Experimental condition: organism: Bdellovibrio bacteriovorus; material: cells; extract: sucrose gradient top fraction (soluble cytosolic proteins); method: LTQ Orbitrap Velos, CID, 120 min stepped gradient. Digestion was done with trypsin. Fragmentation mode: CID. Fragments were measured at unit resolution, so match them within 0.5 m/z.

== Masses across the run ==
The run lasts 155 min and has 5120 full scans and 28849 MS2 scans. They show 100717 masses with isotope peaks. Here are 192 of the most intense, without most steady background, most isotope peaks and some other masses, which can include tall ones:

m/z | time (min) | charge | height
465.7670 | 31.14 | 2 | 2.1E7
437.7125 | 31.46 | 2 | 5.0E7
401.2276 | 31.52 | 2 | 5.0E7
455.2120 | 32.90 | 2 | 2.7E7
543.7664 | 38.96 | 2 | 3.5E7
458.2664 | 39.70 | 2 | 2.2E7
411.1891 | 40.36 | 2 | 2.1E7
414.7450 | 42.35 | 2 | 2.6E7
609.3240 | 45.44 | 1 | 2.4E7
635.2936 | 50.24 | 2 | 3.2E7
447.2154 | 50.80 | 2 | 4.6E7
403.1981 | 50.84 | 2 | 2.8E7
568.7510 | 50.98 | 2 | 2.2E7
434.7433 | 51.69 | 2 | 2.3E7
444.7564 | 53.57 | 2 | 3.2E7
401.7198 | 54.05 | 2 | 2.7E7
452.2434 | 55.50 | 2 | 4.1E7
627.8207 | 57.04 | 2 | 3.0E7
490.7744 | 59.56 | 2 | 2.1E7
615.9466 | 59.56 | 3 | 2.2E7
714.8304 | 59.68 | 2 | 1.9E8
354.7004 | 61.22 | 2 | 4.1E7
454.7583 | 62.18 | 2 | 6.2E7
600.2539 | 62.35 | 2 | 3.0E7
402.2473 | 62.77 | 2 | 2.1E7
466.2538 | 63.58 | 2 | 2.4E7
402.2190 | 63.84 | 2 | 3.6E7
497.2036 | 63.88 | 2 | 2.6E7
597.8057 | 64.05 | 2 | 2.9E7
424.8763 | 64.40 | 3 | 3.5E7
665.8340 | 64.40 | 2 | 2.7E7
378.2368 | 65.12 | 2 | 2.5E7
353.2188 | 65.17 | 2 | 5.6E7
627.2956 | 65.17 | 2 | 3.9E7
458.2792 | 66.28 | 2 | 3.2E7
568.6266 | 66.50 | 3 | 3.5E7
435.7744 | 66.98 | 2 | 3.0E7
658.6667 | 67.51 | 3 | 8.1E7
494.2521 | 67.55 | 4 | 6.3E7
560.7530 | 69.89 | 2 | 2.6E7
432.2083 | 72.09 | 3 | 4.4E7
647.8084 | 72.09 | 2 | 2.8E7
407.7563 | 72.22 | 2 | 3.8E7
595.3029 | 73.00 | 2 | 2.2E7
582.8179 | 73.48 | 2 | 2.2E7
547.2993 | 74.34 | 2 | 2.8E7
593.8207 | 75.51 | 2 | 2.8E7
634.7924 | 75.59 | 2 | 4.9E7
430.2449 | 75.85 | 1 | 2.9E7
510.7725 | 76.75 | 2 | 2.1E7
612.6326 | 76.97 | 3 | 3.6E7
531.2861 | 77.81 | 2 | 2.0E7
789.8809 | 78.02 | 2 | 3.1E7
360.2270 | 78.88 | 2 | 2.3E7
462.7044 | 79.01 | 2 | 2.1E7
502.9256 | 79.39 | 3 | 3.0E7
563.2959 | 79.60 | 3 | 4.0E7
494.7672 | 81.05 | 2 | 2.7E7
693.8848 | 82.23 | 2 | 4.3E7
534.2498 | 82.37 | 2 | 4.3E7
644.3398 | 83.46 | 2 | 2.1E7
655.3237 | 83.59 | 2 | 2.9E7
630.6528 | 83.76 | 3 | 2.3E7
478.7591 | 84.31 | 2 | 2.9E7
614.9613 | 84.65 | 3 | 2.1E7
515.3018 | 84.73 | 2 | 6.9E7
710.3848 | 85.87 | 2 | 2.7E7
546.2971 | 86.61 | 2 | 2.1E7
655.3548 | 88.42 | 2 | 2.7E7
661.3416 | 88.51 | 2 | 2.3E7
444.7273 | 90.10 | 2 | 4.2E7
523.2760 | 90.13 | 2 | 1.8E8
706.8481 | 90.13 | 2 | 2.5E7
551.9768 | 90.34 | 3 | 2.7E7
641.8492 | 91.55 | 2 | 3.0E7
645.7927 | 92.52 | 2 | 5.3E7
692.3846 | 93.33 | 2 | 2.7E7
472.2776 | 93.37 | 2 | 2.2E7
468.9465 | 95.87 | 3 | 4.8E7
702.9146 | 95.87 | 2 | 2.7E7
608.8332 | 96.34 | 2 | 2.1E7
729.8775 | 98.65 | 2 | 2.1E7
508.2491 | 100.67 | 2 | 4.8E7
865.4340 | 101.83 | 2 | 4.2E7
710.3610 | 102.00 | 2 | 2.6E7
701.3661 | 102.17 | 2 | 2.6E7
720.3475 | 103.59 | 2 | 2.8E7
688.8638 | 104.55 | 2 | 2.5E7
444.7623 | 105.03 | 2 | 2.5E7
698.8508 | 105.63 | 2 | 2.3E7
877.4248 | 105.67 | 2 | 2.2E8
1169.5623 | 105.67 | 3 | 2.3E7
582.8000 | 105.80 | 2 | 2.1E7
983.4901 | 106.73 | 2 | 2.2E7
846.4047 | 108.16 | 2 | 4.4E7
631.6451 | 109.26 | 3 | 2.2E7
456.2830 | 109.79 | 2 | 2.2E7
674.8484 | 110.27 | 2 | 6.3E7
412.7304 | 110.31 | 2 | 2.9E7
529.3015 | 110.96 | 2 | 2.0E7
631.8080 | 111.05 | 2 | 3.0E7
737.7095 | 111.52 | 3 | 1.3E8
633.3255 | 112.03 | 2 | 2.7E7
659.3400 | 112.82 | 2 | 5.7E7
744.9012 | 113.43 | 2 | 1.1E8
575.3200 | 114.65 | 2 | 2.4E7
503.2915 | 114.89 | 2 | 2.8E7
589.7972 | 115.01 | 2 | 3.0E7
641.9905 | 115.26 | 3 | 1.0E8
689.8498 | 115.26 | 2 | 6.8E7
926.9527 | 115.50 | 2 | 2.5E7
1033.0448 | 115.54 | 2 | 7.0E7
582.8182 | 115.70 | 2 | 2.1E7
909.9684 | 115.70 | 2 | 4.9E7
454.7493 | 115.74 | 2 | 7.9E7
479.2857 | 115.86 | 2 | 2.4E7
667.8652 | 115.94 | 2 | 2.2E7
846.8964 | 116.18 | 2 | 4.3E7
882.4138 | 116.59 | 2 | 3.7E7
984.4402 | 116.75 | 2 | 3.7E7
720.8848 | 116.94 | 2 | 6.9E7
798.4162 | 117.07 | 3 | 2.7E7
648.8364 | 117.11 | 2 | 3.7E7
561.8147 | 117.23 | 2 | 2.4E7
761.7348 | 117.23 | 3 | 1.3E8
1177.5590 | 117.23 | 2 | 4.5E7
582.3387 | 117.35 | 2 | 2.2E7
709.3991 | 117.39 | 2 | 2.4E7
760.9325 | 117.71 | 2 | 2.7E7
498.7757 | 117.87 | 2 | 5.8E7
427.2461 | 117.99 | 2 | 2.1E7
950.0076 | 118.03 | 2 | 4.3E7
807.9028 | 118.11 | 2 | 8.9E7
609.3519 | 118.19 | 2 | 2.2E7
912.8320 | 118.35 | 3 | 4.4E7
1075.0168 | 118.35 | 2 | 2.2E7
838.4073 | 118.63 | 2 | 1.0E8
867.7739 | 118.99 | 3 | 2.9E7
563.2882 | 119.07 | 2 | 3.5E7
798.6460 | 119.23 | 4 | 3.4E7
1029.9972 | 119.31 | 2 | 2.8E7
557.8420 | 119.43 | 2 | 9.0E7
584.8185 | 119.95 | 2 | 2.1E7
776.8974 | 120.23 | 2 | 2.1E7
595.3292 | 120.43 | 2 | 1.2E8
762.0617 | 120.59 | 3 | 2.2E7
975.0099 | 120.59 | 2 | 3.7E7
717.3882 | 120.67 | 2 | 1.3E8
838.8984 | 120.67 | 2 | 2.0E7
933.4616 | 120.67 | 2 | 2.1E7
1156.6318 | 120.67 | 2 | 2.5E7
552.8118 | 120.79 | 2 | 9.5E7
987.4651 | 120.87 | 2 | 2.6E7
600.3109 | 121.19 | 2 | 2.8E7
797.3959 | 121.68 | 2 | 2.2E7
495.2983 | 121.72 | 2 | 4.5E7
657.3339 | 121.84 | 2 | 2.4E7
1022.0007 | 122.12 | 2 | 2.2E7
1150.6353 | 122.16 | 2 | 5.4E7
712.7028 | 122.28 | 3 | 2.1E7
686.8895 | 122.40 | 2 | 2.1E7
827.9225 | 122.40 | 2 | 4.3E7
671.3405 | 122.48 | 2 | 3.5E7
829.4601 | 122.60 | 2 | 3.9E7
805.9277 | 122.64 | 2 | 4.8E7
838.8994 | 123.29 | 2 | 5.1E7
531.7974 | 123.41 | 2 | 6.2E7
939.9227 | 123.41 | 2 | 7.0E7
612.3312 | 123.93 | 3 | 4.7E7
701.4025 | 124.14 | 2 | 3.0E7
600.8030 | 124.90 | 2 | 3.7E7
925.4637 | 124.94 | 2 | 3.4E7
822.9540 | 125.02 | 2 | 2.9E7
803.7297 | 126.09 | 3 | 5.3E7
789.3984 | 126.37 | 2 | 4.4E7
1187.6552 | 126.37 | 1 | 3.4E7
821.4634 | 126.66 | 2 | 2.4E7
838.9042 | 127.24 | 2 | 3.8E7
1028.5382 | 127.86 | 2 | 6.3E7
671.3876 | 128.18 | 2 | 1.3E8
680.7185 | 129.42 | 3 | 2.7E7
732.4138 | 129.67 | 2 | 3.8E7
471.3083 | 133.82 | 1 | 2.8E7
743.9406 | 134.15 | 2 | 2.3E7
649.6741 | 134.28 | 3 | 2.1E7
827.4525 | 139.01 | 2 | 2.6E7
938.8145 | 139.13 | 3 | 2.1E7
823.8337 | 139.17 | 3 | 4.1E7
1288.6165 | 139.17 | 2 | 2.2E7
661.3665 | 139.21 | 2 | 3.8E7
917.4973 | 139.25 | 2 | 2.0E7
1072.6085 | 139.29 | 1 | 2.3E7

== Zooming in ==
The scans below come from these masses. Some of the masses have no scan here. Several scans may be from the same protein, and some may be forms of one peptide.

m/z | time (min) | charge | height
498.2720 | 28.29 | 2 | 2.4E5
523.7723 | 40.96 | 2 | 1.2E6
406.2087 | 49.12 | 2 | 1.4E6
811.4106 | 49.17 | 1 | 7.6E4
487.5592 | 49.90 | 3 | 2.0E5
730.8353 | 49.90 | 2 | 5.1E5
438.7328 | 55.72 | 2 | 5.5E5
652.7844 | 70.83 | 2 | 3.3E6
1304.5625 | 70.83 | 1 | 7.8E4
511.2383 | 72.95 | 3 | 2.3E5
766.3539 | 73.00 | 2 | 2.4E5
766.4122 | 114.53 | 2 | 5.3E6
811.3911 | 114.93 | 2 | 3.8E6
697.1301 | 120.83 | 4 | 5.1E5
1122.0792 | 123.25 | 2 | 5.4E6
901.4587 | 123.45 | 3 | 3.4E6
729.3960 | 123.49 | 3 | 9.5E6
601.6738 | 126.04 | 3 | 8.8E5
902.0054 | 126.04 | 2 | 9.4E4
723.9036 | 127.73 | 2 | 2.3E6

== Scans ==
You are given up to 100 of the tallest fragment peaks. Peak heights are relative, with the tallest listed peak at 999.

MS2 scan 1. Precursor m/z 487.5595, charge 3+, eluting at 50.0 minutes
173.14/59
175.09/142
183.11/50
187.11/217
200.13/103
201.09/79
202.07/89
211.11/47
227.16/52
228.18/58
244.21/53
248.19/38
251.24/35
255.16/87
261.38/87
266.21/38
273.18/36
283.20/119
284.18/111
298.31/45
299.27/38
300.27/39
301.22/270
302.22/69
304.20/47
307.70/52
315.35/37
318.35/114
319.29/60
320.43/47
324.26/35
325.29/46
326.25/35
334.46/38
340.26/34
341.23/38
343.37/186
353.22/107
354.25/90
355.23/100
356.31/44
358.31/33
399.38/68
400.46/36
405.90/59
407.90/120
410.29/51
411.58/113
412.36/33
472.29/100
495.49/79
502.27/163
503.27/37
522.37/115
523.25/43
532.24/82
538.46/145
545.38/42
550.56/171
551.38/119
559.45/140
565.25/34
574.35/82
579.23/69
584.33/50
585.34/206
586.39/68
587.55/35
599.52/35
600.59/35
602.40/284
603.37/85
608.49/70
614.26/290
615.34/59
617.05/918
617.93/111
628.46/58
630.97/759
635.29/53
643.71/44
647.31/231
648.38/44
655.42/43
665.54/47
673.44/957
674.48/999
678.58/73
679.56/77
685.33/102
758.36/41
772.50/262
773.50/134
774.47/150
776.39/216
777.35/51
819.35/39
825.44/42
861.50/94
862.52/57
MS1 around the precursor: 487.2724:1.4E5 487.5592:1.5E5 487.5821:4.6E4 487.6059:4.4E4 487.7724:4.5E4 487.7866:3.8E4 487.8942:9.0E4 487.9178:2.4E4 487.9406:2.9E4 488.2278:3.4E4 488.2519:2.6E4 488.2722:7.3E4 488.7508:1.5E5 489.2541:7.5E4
Assignments:
175.09: y1
304.20: y2
532.24: y4
647.31: y5
776.39: y6
614.26: b5
685.33: b6
343.37: b6^2
407.90: b7^2
255.16: b2-17
353.22: b3-18
615.34: b5 isotope
648.38: y5 isotope
777.35: y6 isotope
Call: RDVNEAEDDLER [very strong]
Protein: Uncharacterized protein (Bd2726, Q6MJP4)

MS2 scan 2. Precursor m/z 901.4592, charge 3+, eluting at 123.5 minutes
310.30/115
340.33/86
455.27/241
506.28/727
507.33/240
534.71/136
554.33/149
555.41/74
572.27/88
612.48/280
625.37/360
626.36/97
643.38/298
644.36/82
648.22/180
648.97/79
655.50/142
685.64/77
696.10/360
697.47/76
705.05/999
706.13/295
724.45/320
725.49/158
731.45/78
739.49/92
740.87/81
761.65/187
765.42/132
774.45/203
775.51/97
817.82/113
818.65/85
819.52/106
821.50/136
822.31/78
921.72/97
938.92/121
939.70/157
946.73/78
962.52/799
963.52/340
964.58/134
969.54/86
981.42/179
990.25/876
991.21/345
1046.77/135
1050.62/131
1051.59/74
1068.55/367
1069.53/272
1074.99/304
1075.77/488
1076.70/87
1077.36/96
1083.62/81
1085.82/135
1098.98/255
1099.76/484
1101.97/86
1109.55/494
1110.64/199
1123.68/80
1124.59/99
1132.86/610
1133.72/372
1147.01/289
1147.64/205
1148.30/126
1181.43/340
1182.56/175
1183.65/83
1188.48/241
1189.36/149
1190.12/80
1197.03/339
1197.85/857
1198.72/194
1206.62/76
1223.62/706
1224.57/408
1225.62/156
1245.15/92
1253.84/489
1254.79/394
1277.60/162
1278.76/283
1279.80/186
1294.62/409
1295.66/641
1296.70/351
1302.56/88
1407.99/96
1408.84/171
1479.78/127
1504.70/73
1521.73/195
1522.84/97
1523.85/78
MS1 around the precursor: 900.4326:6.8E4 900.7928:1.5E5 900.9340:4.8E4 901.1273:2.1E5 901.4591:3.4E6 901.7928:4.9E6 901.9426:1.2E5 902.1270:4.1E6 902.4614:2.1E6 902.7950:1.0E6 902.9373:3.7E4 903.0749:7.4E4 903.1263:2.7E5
Assignments:
506.28: y4
643.38: y5
774.45: y6
962.52: y8
1109.55: y9
1223.62: y10
612.48: y10^2
1294.62: y11
1521.73: y13
761.65: y13^2
817.82: y14^2
946.73: y16^2
990.25: y17^2
1046.77: y18^2
1074.99: y19^2
1132.86: y20^2
1253.84: y22^2
554.33: b5
724.45: b7
1068.55: b10
1295.66: b12
1408.84: b13
705.05: b13^2
1479.78: b14
740.87: b14^2
1098.98: b20^2
1147.64: b21^2
1278.76: b23^2
625.37: y5-18
1206.62: y10-17
1504.70: y13-17
1123.68: y20-18^2
731.45: b14-18^2
310.30: b3 or y2
1197.03: y21^2 or b22^2
1277.60: y11-17 or b12-18
507.33: y4 isotope
644.36: y5 isotope
725.49: b7 isotope
775.51: y6 isotope
963.52: y8 isotope
1069.53: b10 isotope
1110.64: y9 isotope
1224.57: y10 isotope
1296.70: b12 isotope
1522.84: y13 isotope
Call: VPLEDGISQEINLANFSTMHPVYK [very strong]
Protein: Uncharacterized protein (Bd2726, Q6MJP4)

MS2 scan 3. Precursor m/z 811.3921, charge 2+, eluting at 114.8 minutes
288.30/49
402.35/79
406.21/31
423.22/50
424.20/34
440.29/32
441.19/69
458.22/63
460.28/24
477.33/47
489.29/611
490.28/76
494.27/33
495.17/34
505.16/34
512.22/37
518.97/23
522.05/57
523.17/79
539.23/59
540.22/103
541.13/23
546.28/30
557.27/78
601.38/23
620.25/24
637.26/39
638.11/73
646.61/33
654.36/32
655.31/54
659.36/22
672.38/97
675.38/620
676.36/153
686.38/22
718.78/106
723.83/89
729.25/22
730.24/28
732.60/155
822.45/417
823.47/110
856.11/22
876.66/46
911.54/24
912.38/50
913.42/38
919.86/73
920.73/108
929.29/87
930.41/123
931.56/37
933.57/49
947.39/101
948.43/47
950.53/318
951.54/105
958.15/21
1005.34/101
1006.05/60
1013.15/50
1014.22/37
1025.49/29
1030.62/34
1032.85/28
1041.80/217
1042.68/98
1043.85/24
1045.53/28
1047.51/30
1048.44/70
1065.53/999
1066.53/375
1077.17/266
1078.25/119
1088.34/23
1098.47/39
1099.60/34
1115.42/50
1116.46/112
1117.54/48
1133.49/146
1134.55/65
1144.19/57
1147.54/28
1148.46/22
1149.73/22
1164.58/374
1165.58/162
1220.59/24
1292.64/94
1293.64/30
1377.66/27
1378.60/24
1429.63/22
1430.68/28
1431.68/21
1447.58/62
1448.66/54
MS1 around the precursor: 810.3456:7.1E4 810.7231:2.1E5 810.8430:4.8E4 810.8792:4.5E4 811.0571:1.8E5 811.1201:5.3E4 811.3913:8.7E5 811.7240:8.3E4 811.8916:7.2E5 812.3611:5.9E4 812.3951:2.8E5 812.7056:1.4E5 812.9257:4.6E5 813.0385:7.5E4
Assignments:
288.30: y2
402.35: y3
489.29: y4
675.38: y5
822.45: y6
950.53: y7
1065.53: y8
1164.58: y9
1292.64: y10
732.60: y12^2
458.22: b5
557.27: b6
672.38: b7
947.39: b9
1133.49: b10
1220.59: b11
933.57: y7-17
1047.51: y8-18
1147.54: y9-17
440.29: b5-18
441.19: b5-17
539.23: b6-18
540.22: b6-17
654.36: b7-18
655.31: b7-17
929.29: b9-18
930.41: b9-17
1115.42: b10-18
1116.46: b10-17
1429.63: b13-18
1430.68: b13-17
490.28: y4 isotope
541.13: b6-17 isotope
676.36: y5 isotope
823.47: y6 isotope
931.56: b9-17 isotope
948.43: b9 isotope
951.54: y7 isotope
1066.53: y8 isotope
1117.54: b10-17 isotope
1134.55: b10 isotope
1148.46: y9-17 isotope
1165.58: y9 isotope
1293.64: y10 isotope
1431.68: b13-17 isotope
Call: SAGNQVDQFWSNIR [very strong]
Protein: Uncharacterized protein (Bd2726, Q6MJP4)

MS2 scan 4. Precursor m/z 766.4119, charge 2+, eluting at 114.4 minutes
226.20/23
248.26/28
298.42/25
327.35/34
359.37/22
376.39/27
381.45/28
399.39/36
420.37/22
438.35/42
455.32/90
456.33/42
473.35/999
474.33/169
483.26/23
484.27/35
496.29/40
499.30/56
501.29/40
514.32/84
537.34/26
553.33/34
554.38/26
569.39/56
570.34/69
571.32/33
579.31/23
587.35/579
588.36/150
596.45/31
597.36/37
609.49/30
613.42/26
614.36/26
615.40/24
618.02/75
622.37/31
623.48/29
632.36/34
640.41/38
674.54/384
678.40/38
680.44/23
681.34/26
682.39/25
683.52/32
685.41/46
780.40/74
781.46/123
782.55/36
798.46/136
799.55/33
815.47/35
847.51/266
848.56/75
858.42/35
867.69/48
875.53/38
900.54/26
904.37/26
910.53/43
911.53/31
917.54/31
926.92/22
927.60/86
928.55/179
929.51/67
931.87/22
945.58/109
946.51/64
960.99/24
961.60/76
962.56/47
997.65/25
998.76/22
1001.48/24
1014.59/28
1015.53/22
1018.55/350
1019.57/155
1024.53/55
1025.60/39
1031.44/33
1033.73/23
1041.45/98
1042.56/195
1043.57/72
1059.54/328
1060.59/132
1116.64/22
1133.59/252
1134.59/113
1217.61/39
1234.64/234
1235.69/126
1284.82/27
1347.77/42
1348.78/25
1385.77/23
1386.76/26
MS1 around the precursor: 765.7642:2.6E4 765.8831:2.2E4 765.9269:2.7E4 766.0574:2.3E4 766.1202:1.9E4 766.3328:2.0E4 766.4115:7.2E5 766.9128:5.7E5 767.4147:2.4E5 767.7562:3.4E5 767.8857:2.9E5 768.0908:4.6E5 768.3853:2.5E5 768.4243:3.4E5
Assignments:
248.26: y2
376.39: y3
473.35: y4
587.35: y5
847.51: y7
961.60: y8
1018.55: y9
1133.59: y10
1234.64: y11
1347.77: y12
674.54: y12^2
399.39: b4
514.32: b5
685.41: b7
798.46: b8
945.58: b9
1059.54: b10
1284.82: b12
1385.77: b13
455.32: y4-18
569.39: y5-18
570.34: y5-17
1116.64: y10-17
1217.61: y11-17
496.29: b5-18
553.33: b6-18
780.40: b8-18
781.46: b8-17
927.60: b9-18
928.55: b9-17
1041.45: b10-18
1042.56: b10-17
917.54: a9
474.33: y4 isotope
588.36: y5 isotope
782.55: b8-17 isotope
799.55: b8 isotope
848.56: y7 isotope
929.51: b9-17 isotope
946.51: b9 isotope
962.56: y8 isotope
1019.57: y9 isotope
1043.57: b10-17 isotope
1060.59: b10 isotope
1134.59: y10 isotope
1235.69: y11 isotope
1348.78: y12 isotope
Call: LALTDGNLFNPQTK [very strong]
Protein: Uncharacterized protein (Bd2726, Q6MJP4)

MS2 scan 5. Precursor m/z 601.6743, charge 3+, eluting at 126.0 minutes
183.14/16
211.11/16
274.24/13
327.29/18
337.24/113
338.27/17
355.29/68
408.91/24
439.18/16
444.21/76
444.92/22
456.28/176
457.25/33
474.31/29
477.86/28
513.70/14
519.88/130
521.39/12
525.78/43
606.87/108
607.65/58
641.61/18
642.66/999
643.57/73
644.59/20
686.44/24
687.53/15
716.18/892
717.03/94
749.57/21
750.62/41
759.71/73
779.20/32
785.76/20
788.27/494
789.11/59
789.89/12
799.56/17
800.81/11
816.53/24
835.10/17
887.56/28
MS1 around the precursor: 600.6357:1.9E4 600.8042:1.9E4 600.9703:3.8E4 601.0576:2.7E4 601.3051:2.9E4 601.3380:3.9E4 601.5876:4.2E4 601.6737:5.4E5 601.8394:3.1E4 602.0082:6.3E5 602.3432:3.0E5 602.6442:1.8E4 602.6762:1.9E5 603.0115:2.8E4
Assignments:
816.53: y7
408.91: y7^2
887.56: y8
444.21: y8^2
606.87: y11^2
642.66: y12^2
716.18: y13^2
477.86: y13^3
788.27: y15^2
750.62: y14-18^2
519.88: y15-18^3
355.29: b4-18
686.44: b7-18
Call: EVGSFALLVAGDLRLDK [very strong]
Protein: Uncharacterized protein (Bd2726, Q6MJP4)

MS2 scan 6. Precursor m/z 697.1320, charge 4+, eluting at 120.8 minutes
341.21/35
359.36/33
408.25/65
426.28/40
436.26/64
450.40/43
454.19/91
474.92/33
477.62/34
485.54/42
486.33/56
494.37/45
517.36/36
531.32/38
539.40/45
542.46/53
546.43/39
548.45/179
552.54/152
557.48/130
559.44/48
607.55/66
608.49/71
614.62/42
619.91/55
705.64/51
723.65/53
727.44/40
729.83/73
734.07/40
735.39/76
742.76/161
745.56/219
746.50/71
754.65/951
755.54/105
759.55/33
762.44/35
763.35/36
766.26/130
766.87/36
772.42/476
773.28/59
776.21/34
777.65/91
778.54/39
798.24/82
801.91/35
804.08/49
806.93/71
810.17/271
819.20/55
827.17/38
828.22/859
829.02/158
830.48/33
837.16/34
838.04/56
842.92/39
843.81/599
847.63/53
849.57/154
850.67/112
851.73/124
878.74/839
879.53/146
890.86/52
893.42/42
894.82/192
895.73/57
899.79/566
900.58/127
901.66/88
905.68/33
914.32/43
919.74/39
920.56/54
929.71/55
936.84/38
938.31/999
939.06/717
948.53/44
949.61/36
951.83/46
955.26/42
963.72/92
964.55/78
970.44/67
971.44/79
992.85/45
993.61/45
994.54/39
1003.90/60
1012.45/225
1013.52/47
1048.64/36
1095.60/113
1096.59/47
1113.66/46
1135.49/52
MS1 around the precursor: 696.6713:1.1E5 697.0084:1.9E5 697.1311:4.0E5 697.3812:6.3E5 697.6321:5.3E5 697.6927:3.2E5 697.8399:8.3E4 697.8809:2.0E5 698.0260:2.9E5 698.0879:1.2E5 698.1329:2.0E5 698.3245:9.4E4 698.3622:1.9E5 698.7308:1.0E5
Assignments:
494.37: y4
849.57: y8
948.53: y9
1095.60: y10
548.45: y10^2
754.65: y14^2
828.22: y15^2
552.54: y15^3
878.74: y16^2
963.72: y18^2
772.42: y21^3
810.17: y22^3
843.81: y23^3
763.35: b6
454.19: b4-18
745.56: y14-18^2 or b6-18
1012.45: b9-18 or y19^2
1096.59: y10 isotope
Call: EQTIKYPGLTFESPVFVNGAIHLPK [very strong]
Protein: Uncharacterized protein (Bd2726, Q6MJP4)

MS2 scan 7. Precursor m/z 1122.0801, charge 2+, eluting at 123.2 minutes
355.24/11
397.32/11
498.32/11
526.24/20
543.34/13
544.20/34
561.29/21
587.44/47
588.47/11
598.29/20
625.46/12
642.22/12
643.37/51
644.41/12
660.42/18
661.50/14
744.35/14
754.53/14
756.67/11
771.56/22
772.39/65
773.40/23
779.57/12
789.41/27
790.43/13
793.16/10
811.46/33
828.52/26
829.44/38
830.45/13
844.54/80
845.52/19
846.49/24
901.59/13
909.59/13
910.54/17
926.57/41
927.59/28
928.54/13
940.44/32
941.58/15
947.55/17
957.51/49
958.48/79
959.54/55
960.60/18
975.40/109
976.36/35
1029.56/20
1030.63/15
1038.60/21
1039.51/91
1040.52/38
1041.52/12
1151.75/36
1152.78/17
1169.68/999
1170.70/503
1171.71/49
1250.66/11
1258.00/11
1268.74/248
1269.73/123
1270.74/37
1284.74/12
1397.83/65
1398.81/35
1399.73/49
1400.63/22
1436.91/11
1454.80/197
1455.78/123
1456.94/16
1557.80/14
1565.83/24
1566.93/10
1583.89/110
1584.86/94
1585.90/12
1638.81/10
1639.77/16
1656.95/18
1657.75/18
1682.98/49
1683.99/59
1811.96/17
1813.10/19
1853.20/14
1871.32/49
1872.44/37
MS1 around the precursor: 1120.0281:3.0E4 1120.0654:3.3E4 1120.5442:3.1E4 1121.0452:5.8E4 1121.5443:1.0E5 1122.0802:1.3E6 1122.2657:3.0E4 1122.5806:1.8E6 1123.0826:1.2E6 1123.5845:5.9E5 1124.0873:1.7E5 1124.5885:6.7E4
Assignments:
587.44: y5
844.54: y8
959.54: y9
1169.68: y11
1268.74: y12
1397.83: y13
1454.80: y14
1583.89: y15
1682.98: y16
561.29: b5
789.41: b7
846.49: b8
975.40: b9
1284.74: b12
1399.73: b13
1557.80: b15
1151.75: y11-18
1565.83: y15-18
1039.51: y20-18^2
544.20: b5-17
643.37: b6-17
771.56: b7-18
772.39: b7-17
828.52: b8-18
829.44: b8-17
957.51: b9-18
958.48: b9-17
588.47: y5 isotope
644.41: b6-17 isotope
773.40: b7-17 isotope
790.43: b7 isotope
830.45: b8-17 isotope
845.52: y8 isotope
960.60: y9 isotope
976.36: b9 isotope
1170.70: y11 isotope
1269.73: y12 isotope
1398.81: y13 isotope
1400.63: b13 isotope
1455.78: y14 isotope
1584.86: y15 isotope
1683.99: y16 isotope
Call: FGNLEVEGEVPLDGTVTLEPK [very strong]
Protein: Uncharacterized protein (Bd2726, Q6MJP4)

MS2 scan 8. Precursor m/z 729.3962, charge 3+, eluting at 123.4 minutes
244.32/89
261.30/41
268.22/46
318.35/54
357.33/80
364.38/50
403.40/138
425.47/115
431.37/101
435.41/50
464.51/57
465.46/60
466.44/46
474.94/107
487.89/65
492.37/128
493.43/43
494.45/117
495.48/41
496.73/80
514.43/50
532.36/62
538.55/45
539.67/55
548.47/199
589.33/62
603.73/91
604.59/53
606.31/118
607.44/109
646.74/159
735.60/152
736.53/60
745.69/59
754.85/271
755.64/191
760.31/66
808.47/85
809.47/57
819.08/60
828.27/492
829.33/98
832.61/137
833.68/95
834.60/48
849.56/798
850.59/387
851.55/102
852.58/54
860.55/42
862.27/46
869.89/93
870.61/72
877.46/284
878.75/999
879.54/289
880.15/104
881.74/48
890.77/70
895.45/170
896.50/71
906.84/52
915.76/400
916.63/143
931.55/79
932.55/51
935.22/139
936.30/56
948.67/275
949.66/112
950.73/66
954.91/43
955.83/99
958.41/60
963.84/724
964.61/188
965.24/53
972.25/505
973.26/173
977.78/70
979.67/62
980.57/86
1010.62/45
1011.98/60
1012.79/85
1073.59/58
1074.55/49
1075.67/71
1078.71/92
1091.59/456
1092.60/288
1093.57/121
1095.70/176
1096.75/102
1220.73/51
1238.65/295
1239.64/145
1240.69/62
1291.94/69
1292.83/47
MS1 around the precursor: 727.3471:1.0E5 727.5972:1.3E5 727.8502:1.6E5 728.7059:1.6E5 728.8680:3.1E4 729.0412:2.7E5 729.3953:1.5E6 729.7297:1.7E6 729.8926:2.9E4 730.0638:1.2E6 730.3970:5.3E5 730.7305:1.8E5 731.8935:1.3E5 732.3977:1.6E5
Relative to scan 6, this peptide measures about 599.33 Da lighter. Recurring here: that scan's y4, y8, y9, y10, y10^2, y15^2, y16^2 and y18^2.
Assignments:
244.32: y2
357.33: y3
494.45: y4
607.44: y5
735.60: y7
849.56: y8
425.47: y8^2
948.67: y9
474.94: y9^2
1095.70: y10
548.47: y10^2
1291.94: y12
646.74: y12^2
828.27: y15^2
878.75: y16^2
935.22: y17^2
963.84: y18^2
261.30: b2
318.35: b3
532.36: b5
808.47: b7
895.45: b8
1091.59: b10
1238.65: b11
915.76: b17^2
972.25: b18^2
931.55: y9-17
1078.71: y10-17
877.46: b8-18
1073.59: b10-18
431.37: b4 or y12^3
754.85: b14^2 or y14^2
495.48: y4 isotope
736.53: y7 isotope
809.47: b7 isotope
850.59: y8 isotope
896.50: b8 isotope
932.55: y9-17 isotope
949.66: y9 isotope
1074.55: b10-18 isotope
1092.60: b10 isotope
1096.75: y10 isotope
1239.64: b11 isotope
1292.83: y12 isotope
Call: YPGLTFESPVFVNGAIHLPK [very strong]
Protein: Uncharacterized protein (Bd2726, Q6MJP4)

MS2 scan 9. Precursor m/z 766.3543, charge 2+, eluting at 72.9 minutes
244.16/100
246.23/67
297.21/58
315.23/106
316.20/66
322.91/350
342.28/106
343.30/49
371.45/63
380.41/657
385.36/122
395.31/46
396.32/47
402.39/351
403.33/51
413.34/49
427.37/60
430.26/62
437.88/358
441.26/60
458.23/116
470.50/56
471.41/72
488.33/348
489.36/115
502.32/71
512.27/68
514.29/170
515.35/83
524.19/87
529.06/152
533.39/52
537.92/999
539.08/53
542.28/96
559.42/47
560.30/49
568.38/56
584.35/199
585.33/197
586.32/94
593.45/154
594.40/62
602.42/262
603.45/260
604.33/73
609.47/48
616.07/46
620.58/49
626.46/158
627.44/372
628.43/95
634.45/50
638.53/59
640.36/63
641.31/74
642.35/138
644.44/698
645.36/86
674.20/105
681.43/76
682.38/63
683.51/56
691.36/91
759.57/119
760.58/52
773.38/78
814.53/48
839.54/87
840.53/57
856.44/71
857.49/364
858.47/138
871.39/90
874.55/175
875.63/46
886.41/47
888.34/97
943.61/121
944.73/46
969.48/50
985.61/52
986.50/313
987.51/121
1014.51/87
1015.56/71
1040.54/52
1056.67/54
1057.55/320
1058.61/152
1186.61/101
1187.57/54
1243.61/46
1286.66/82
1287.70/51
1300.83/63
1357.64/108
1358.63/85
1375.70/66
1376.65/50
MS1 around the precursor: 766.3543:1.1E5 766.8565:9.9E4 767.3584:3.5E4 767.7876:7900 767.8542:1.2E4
Assignments:
246.23: y2
402.39: y3
644.44: y5
759.57: y6
380.41: y6^2
874.55: y7
437.88: y7^2
502.32: y8^2
537.92: y9^2
602.42: y10^2
458.23: b4
773.38: b7
888.34: b8
1286.66: b11
1357.64: b12
385.36: y3-17
514.29: y4-17
626.46: y5-18
627.44: y5-17
856.44: y7-18
857.49: y7-17
985.61: y8-18
986.50: y8-17
1056.67: y9-18
1057.55: y9-17
1186.61: y10-17
441.26: b4-17
512.27: b5-17
640.36: b6-18
641.31: b6-17
871.39: b8-17
430.26: a4
529.06: b5 or y9-18^2
403.33: y3 isotope
628.43: y5-17 isotope
645.36: y5 isotope
760.58: y6 isotope
858.47: y7-17 isotope
875.63: y7 isotope
987.51: y8-17 isotope
1058.61: y9-17 isotope
1187.57: y10-17 isotope
1287.70: b11 isotope
1358.63: b12 isotope
Call: DVNEAEDDLERAR [very strong]
Protein: Uncharacterized protein (Bd2726, Q6MJP4)

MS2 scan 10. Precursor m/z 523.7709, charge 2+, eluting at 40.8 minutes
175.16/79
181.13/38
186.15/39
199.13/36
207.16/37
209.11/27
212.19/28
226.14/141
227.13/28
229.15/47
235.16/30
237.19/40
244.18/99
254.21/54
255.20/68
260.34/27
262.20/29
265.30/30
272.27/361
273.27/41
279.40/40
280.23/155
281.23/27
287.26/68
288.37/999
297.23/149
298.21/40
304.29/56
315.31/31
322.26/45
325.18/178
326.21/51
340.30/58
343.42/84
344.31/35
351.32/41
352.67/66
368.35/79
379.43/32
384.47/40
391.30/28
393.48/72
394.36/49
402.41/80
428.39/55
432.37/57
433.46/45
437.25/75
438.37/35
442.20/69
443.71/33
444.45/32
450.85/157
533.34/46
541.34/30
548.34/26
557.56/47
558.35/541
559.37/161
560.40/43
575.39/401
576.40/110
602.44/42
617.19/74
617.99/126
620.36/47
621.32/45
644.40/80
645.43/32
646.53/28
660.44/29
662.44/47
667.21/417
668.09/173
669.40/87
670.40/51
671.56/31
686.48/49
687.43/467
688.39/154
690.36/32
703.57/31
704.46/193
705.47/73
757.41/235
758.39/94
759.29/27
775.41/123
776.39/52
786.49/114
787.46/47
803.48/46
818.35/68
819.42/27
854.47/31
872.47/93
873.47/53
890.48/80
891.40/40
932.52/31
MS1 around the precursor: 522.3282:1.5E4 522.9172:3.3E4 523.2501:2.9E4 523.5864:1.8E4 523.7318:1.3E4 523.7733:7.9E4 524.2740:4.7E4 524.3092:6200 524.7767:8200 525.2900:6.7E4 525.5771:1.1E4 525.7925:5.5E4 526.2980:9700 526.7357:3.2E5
Assignments:
175.16: y1
272.27: y2
428.39: y3
575.39: y4
288.37: y4^2
704.46: y5
803.48: y6
402.41: y6^2
244.18: b2
775.41: b6
872.47: b7
254.21: y2-18
255.20: y2-17
558.35: y4-17
686.48: y5-18
687.43: y5-17
786.49: y6-17
226.14: b2-18
325.18: b3-18
757.41: b6-18
854.47: b7-18
315.31: a3
559.37: y4-17 isotope
576.40: y4 isotope
688.39: y5-17 isotope
705.47: y5 isotope
776.39: b6 isotope
787.46: y6-17 isotope
873.47: b7 isotope
Call: ENVEFRPR [very strong]
Protein: Uncharacterized protein (Bd2726, Q6MJP4)

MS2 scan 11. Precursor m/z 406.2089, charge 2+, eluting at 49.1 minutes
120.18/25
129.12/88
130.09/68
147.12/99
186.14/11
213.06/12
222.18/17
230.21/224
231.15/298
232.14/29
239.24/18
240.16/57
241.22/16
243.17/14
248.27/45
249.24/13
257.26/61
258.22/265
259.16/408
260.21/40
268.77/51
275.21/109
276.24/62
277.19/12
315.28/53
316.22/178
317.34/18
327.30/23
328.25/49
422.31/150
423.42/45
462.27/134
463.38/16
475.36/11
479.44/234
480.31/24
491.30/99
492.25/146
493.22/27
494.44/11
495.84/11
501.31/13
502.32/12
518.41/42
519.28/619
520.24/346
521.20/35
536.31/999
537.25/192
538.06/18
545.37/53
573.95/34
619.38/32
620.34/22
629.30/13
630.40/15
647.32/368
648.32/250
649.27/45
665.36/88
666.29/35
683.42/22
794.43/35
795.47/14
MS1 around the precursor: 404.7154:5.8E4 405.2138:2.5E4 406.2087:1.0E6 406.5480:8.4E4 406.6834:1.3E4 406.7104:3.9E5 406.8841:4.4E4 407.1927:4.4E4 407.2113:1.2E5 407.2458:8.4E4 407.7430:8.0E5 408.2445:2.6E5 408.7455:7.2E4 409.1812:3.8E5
Assignments:
147.12: y1
275.21: y2
422.31: y3
479.44: y4
240.16: y4^2
536.31: y5
268.77: y5^2
683.42: y6
665.36: b6
129.12: y1-18
257.26: y2-18
462.27: y4-17
259.16: b2-17
315.28: b3-18
316.22: b3-17
647.32: b6-18
248.27: a2
258.22: y2-17 or b2-18
519.28: b5-18 or y5-17
120.18: imm(F)
423.42: y3 isotope
463.38: y4-17 isotope
480.31: y4 isotope
Call: QFGGFQK [very strong]
Protein: Uncharacterized protein (Bd2726, Q6MJP4)

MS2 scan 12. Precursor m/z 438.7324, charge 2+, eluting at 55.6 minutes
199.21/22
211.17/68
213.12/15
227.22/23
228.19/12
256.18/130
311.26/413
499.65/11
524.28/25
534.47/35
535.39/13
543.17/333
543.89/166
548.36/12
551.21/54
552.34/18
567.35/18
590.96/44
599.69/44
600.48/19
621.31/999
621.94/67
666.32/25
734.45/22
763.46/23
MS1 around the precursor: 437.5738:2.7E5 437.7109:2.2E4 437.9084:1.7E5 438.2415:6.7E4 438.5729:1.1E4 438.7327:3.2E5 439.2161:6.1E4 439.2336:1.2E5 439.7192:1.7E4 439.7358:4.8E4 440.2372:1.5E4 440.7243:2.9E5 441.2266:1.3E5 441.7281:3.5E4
Assignments:
524.28: y4
621.31: y5
311.26: y5^2
734.45: y6
256.18: b3
Call: AAIPEYGR [strong]
Protein: Uncharacterized protein (Bd2726, Q6MJP4)

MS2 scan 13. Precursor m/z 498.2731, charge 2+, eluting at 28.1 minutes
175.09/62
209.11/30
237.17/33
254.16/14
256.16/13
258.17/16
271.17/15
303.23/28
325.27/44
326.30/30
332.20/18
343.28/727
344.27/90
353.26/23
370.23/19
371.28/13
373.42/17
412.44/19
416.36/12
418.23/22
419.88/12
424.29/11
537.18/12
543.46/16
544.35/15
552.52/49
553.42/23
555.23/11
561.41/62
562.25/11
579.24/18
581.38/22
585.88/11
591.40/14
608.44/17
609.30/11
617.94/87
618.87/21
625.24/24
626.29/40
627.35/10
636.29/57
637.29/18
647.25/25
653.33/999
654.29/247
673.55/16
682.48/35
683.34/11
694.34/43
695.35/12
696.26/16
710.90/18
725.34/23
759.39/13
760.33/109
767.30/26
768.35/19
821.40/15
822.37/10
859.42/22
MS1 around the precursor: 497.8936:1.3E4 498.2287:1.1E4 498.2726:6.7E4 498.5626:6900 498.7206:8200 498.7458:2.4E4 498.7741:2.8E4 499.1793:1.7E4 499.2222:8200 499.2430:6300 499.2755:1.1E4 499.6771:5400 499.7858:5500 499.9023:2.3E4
Assignments:
175.09: y1
343.28: y3
626.29: y6
725.34: y7
653.33: b6
325.27: y3-18
353.26: b3-17
636.29: b6-17
627.35: y6 isotope
637.29: b6-17 isotope
654.29: b6 isotope
Call: NRVPADPAR [very strong]
Protein: Uncharacterized protein (Bd2726, Q6MJP4)

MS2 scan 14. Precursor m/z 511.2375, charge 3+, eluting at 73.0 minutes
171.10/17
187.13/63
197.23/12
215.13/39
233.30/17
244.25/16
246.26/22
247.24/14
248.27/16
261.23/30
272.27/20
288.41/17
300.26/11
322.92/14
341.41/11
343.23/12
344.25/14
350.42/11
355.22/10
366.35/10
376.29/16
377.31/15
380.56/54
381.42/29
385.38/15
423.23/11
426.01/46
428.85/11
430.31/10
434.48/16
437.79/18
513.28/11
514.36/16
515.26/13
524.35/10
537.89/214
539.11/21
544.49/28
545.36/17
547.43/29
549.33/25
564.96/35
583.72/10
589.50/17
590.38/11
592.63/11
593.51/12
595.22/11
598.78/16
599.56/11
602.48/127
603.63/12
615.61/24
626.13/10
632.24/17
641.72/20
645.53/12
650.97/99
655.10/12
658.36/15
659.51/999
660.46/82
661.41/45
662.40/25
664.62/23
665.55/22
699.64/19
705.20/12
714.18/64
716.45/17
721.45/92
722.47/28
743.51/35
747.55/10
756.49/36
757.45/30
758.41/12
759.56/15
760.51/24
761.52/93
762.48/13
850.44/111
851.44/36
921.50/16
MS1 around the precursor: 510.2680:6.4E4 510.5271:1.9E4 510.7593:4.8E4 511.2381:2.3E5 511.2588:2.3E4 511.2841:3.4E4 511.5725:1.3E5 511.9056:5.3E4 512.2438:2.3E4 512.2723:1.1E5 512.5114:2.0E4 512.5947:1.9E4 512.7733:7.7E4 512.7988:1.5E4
Same neutral mass as scan 9, at another charge and at about the same time. Shared peaks include scan 9's y2, y6^2, y9^2 and y10^2.
Assignments:
246.26: y2
380.56: y6^2
537.89: y9^2
602.48: y10^2
659.51: y11^2
215.13: b2
187.13: a2
Call: DVNEAEDDLERAR [very strong]
Protein: Uncharacterized protein (Bd2726, Q6MJP4)

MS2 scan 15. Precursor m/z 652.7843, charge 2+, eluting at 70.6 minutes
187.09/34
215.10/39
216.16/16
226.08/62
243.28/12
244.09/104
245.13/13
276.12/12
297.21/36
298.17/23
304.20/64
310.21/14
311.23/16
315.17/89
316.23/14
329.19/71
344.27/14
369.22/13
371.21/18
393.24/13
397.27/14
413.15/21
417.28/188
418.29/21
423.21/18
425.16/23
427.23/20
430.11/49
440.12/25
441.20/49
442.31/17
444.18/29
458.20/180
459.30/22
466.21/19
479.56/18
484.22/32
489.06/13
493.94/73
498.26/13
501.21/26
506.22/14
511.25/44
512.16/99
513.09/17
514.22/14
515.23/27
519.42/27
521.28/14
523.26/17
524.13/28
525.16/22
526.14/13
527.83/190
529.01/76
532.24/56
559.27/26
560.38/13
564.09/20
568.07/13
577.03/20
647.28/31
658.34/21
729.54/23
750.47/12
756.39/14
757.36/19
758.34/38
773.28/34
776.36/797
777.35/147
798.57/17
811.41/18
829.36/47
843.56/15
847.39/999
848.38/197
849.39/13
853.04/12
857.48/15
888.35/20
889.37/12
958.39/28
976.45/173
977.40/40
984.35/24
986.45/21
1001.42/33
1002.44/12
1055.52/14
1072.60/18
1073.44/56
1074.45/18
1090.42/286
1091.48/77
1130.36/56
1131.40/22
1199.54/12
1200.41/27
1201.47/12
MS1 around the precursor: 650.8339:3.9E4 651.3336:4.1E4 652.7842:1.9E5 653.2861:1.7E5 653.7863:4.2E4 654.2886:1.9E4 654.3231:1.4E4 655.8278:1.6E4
Against scan 1, this peptide measures about 156.10 Da lighter. The peaks in common include that scan's y2, y4, y5 and y6. Shifted by that mass: scan 1's b5 to 458.20 (b4 here).
Assignments:
304.20: y2
417.28: y3
532.24: y4
647.28: y5
776.36: y6
847.39: y7
976.45: y8
1090.42: y9
215.10: b2
329.19: b3
458.20: b4
658.34: b6
773.28: b7
1001.42: b9
1130.36: b10
515.23: y4-17
315.17: y5-18^2
758.34: y6-18
829.36: y7-18
958.39: y8-18
1073.44: y9-17
440.12: b4-18
441.20: b4-17
511.25: b5-18
512.16: b5-17
984.35: b9-17
187.09: a2
501.21: a5
418.29: y3 isotope
442.31: b4-17 isotope
459.30: b4 isotope
513.09: b5-17 isotope
777.35: y6 isotope
848.38: y7 isotope
977.40: y8 isotope
1002.44: b9 isotope
1074.45: y9-17 isotope
1091.48: y9 isotope
1131.40: b10 isotope
Call: DVNEAEDDLER [very strong]
Protein: Uncharacterized protein (Bd2726, Q6MJP4)

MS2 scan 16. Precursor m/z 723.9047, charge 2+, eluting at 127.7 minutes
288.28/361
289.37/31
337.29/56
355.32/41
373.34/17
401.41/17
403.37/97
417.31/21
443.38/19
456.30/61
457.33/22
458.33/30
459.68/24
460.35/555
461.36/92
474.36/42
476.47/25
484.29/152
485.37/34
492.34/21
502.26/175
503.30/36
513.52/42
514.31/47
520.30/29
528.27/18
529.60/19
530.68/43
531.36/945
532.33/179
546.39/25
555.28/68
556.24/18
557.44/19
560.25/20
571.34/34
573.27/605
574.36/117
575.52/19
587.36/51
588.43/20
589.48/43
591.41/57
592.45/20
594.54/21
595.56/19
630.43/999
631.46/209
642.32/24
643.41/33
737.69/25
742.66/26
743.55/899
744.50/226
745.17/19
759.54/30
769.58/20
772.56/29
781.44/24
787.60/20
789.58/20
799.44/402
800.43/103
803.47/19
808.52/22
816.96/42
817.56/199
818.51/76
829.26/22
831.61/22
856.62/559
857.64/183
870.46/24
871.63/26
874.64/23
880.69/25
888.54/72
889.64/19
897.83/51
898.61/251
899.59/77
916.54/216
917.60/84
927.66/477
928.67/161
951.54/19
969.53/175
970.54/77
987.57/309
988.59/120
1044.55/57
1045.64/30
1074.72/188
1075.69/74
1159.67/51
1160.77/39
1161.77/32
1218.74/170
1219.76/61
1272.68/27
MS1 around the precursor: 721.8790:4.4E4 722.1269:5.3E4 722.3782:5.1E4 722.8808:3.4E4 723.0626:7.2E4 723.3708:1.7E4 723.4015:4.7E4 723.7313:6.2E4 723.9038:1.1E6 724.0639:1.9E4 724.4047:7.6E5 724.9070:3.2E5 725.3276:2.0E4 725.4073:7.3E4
Assignments:
288.28: y2
403.37: y3
460.35: y4
531.36: y5
630.43: y6
743.55: y7
856.62: y8
927.66: y9
1074.72: y10
1218.74: y12
520.30: b5
591.41: b6
817.56: b8
916.54: b9
987.57: b10
1159.67: b12
1272.68: b13
514.31: y5-17
355.32: b4-18
502.26: b5-18
573.27: b6-18
799.44: b8-18
898.61: b9-18
969.53: b10-18
492.34: a5
461.36: y4 isotope
532.33: y5 isotope
574.36: b6-18 isotope
592.45: b6 isotope
631.46: y6 isotope
744.50: y7 isotope
800.43: b8-18 isotope
818.51: b8 isotope
857.64: y8 isotope
899.59: b9-18 isotope
917.60: b9 isotope
928.67: y9 isotope
970.54: b10-18 isotope
988.59: b10 isotope
1075.69: y10 isotope
1160.77: b12 isotope
1219.76: y12 isotope
Call: EVGSFALLVAGDLR [very strong]
Protein: Uncharacterized protein (Bd2726, Q6MJP4)

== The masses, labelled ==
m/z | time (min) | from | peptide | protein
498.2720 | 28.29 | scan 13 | NRVPADPAR | Uncharacterized protein (Q6MJP4)
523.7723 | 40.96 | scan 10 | ENVEFRPR | Uncharacterized protein (Q6MJP4)
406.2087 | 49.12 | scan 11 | QFGGFQK | Uncharacterized protein (Q6MJP4)
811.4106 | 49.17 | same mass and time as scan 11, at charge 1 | QFGGFQK | Uncharacterized protein (Q6MJP4)
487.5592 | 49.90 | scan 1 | RDVNEAEDDLER | Uncharacterized protein (Q6MJP4)
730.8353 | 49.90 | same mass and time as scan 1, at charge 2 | RDVNEAEDDLER | Uncharacterized protein (Q6MJP4)
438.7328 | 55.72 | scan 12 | AAIPEYGR | Uncharacterized protein (Q6MJP4)
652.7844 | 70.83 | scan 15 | DVNEAEDDLER | Uncharacterized protein (Q6MJP4)
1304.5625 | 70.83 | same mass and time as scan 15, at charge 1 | DVNEAEDDLER | Uncharacterized protein (Q6MJP4)
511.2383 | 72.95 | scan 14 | DVNEAEDDLERAR | Uncharacterized protein (Q6MJP4)
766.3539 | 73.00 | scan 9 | DVNEAEDDLERAR | Uncharacterized protein (Q6MJP4)
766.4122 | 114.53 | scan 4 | LALTDGNLFNPQTK | Uncharacterized protein (Q6MJP4)
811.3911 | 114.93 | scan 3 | SAGNQVDQFWSNIR | Uncharacterized protein (Q6MJP4)
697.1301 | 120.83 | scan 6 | EQTIKYPGLTFESPVFVNGAIHLPK | Uncharacterized protein (Q6MJP4)
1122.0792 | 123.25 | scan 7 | FGNLEVEGEVPLDGTVTLEPK | Uncharacterized protein (Q6MJP4)
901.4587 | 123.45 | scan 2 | VPLEDGISQEINLANFSTMHPVYK | Uncharacterized protein (Q6MJP4)
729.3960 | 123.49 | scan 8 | YPGLTFESPVFVNGAIHLPK | Uncharacterized protein (Q6MJP4)
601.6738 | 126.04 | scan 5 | EVGSFALLVAGDLRLDK | Uncharacterized protein (Q6MJP4)
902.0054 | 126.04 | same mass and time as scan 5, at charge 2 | EVGSFALLVAGDLRLDK | Uncharacterized protein (Q6MJP4)
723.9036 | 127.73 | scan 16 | EVGSFALLVAGDLR | Uncharacterized protein (Q6MJP4)

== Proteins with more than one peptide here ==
- Scans 1, 2, 3, 4, 5, 6, 7, 8, 9, 10, 11, 12, 13, 14, 15 and 16: 15 peptides of Uncharacterized protein (Bd2726, Q6MJP4). These scans cover residues 128-151, 174-181, 218-234, 254-278, 312-340, 407-420, 455-475 and 515-537 of its 924 residues.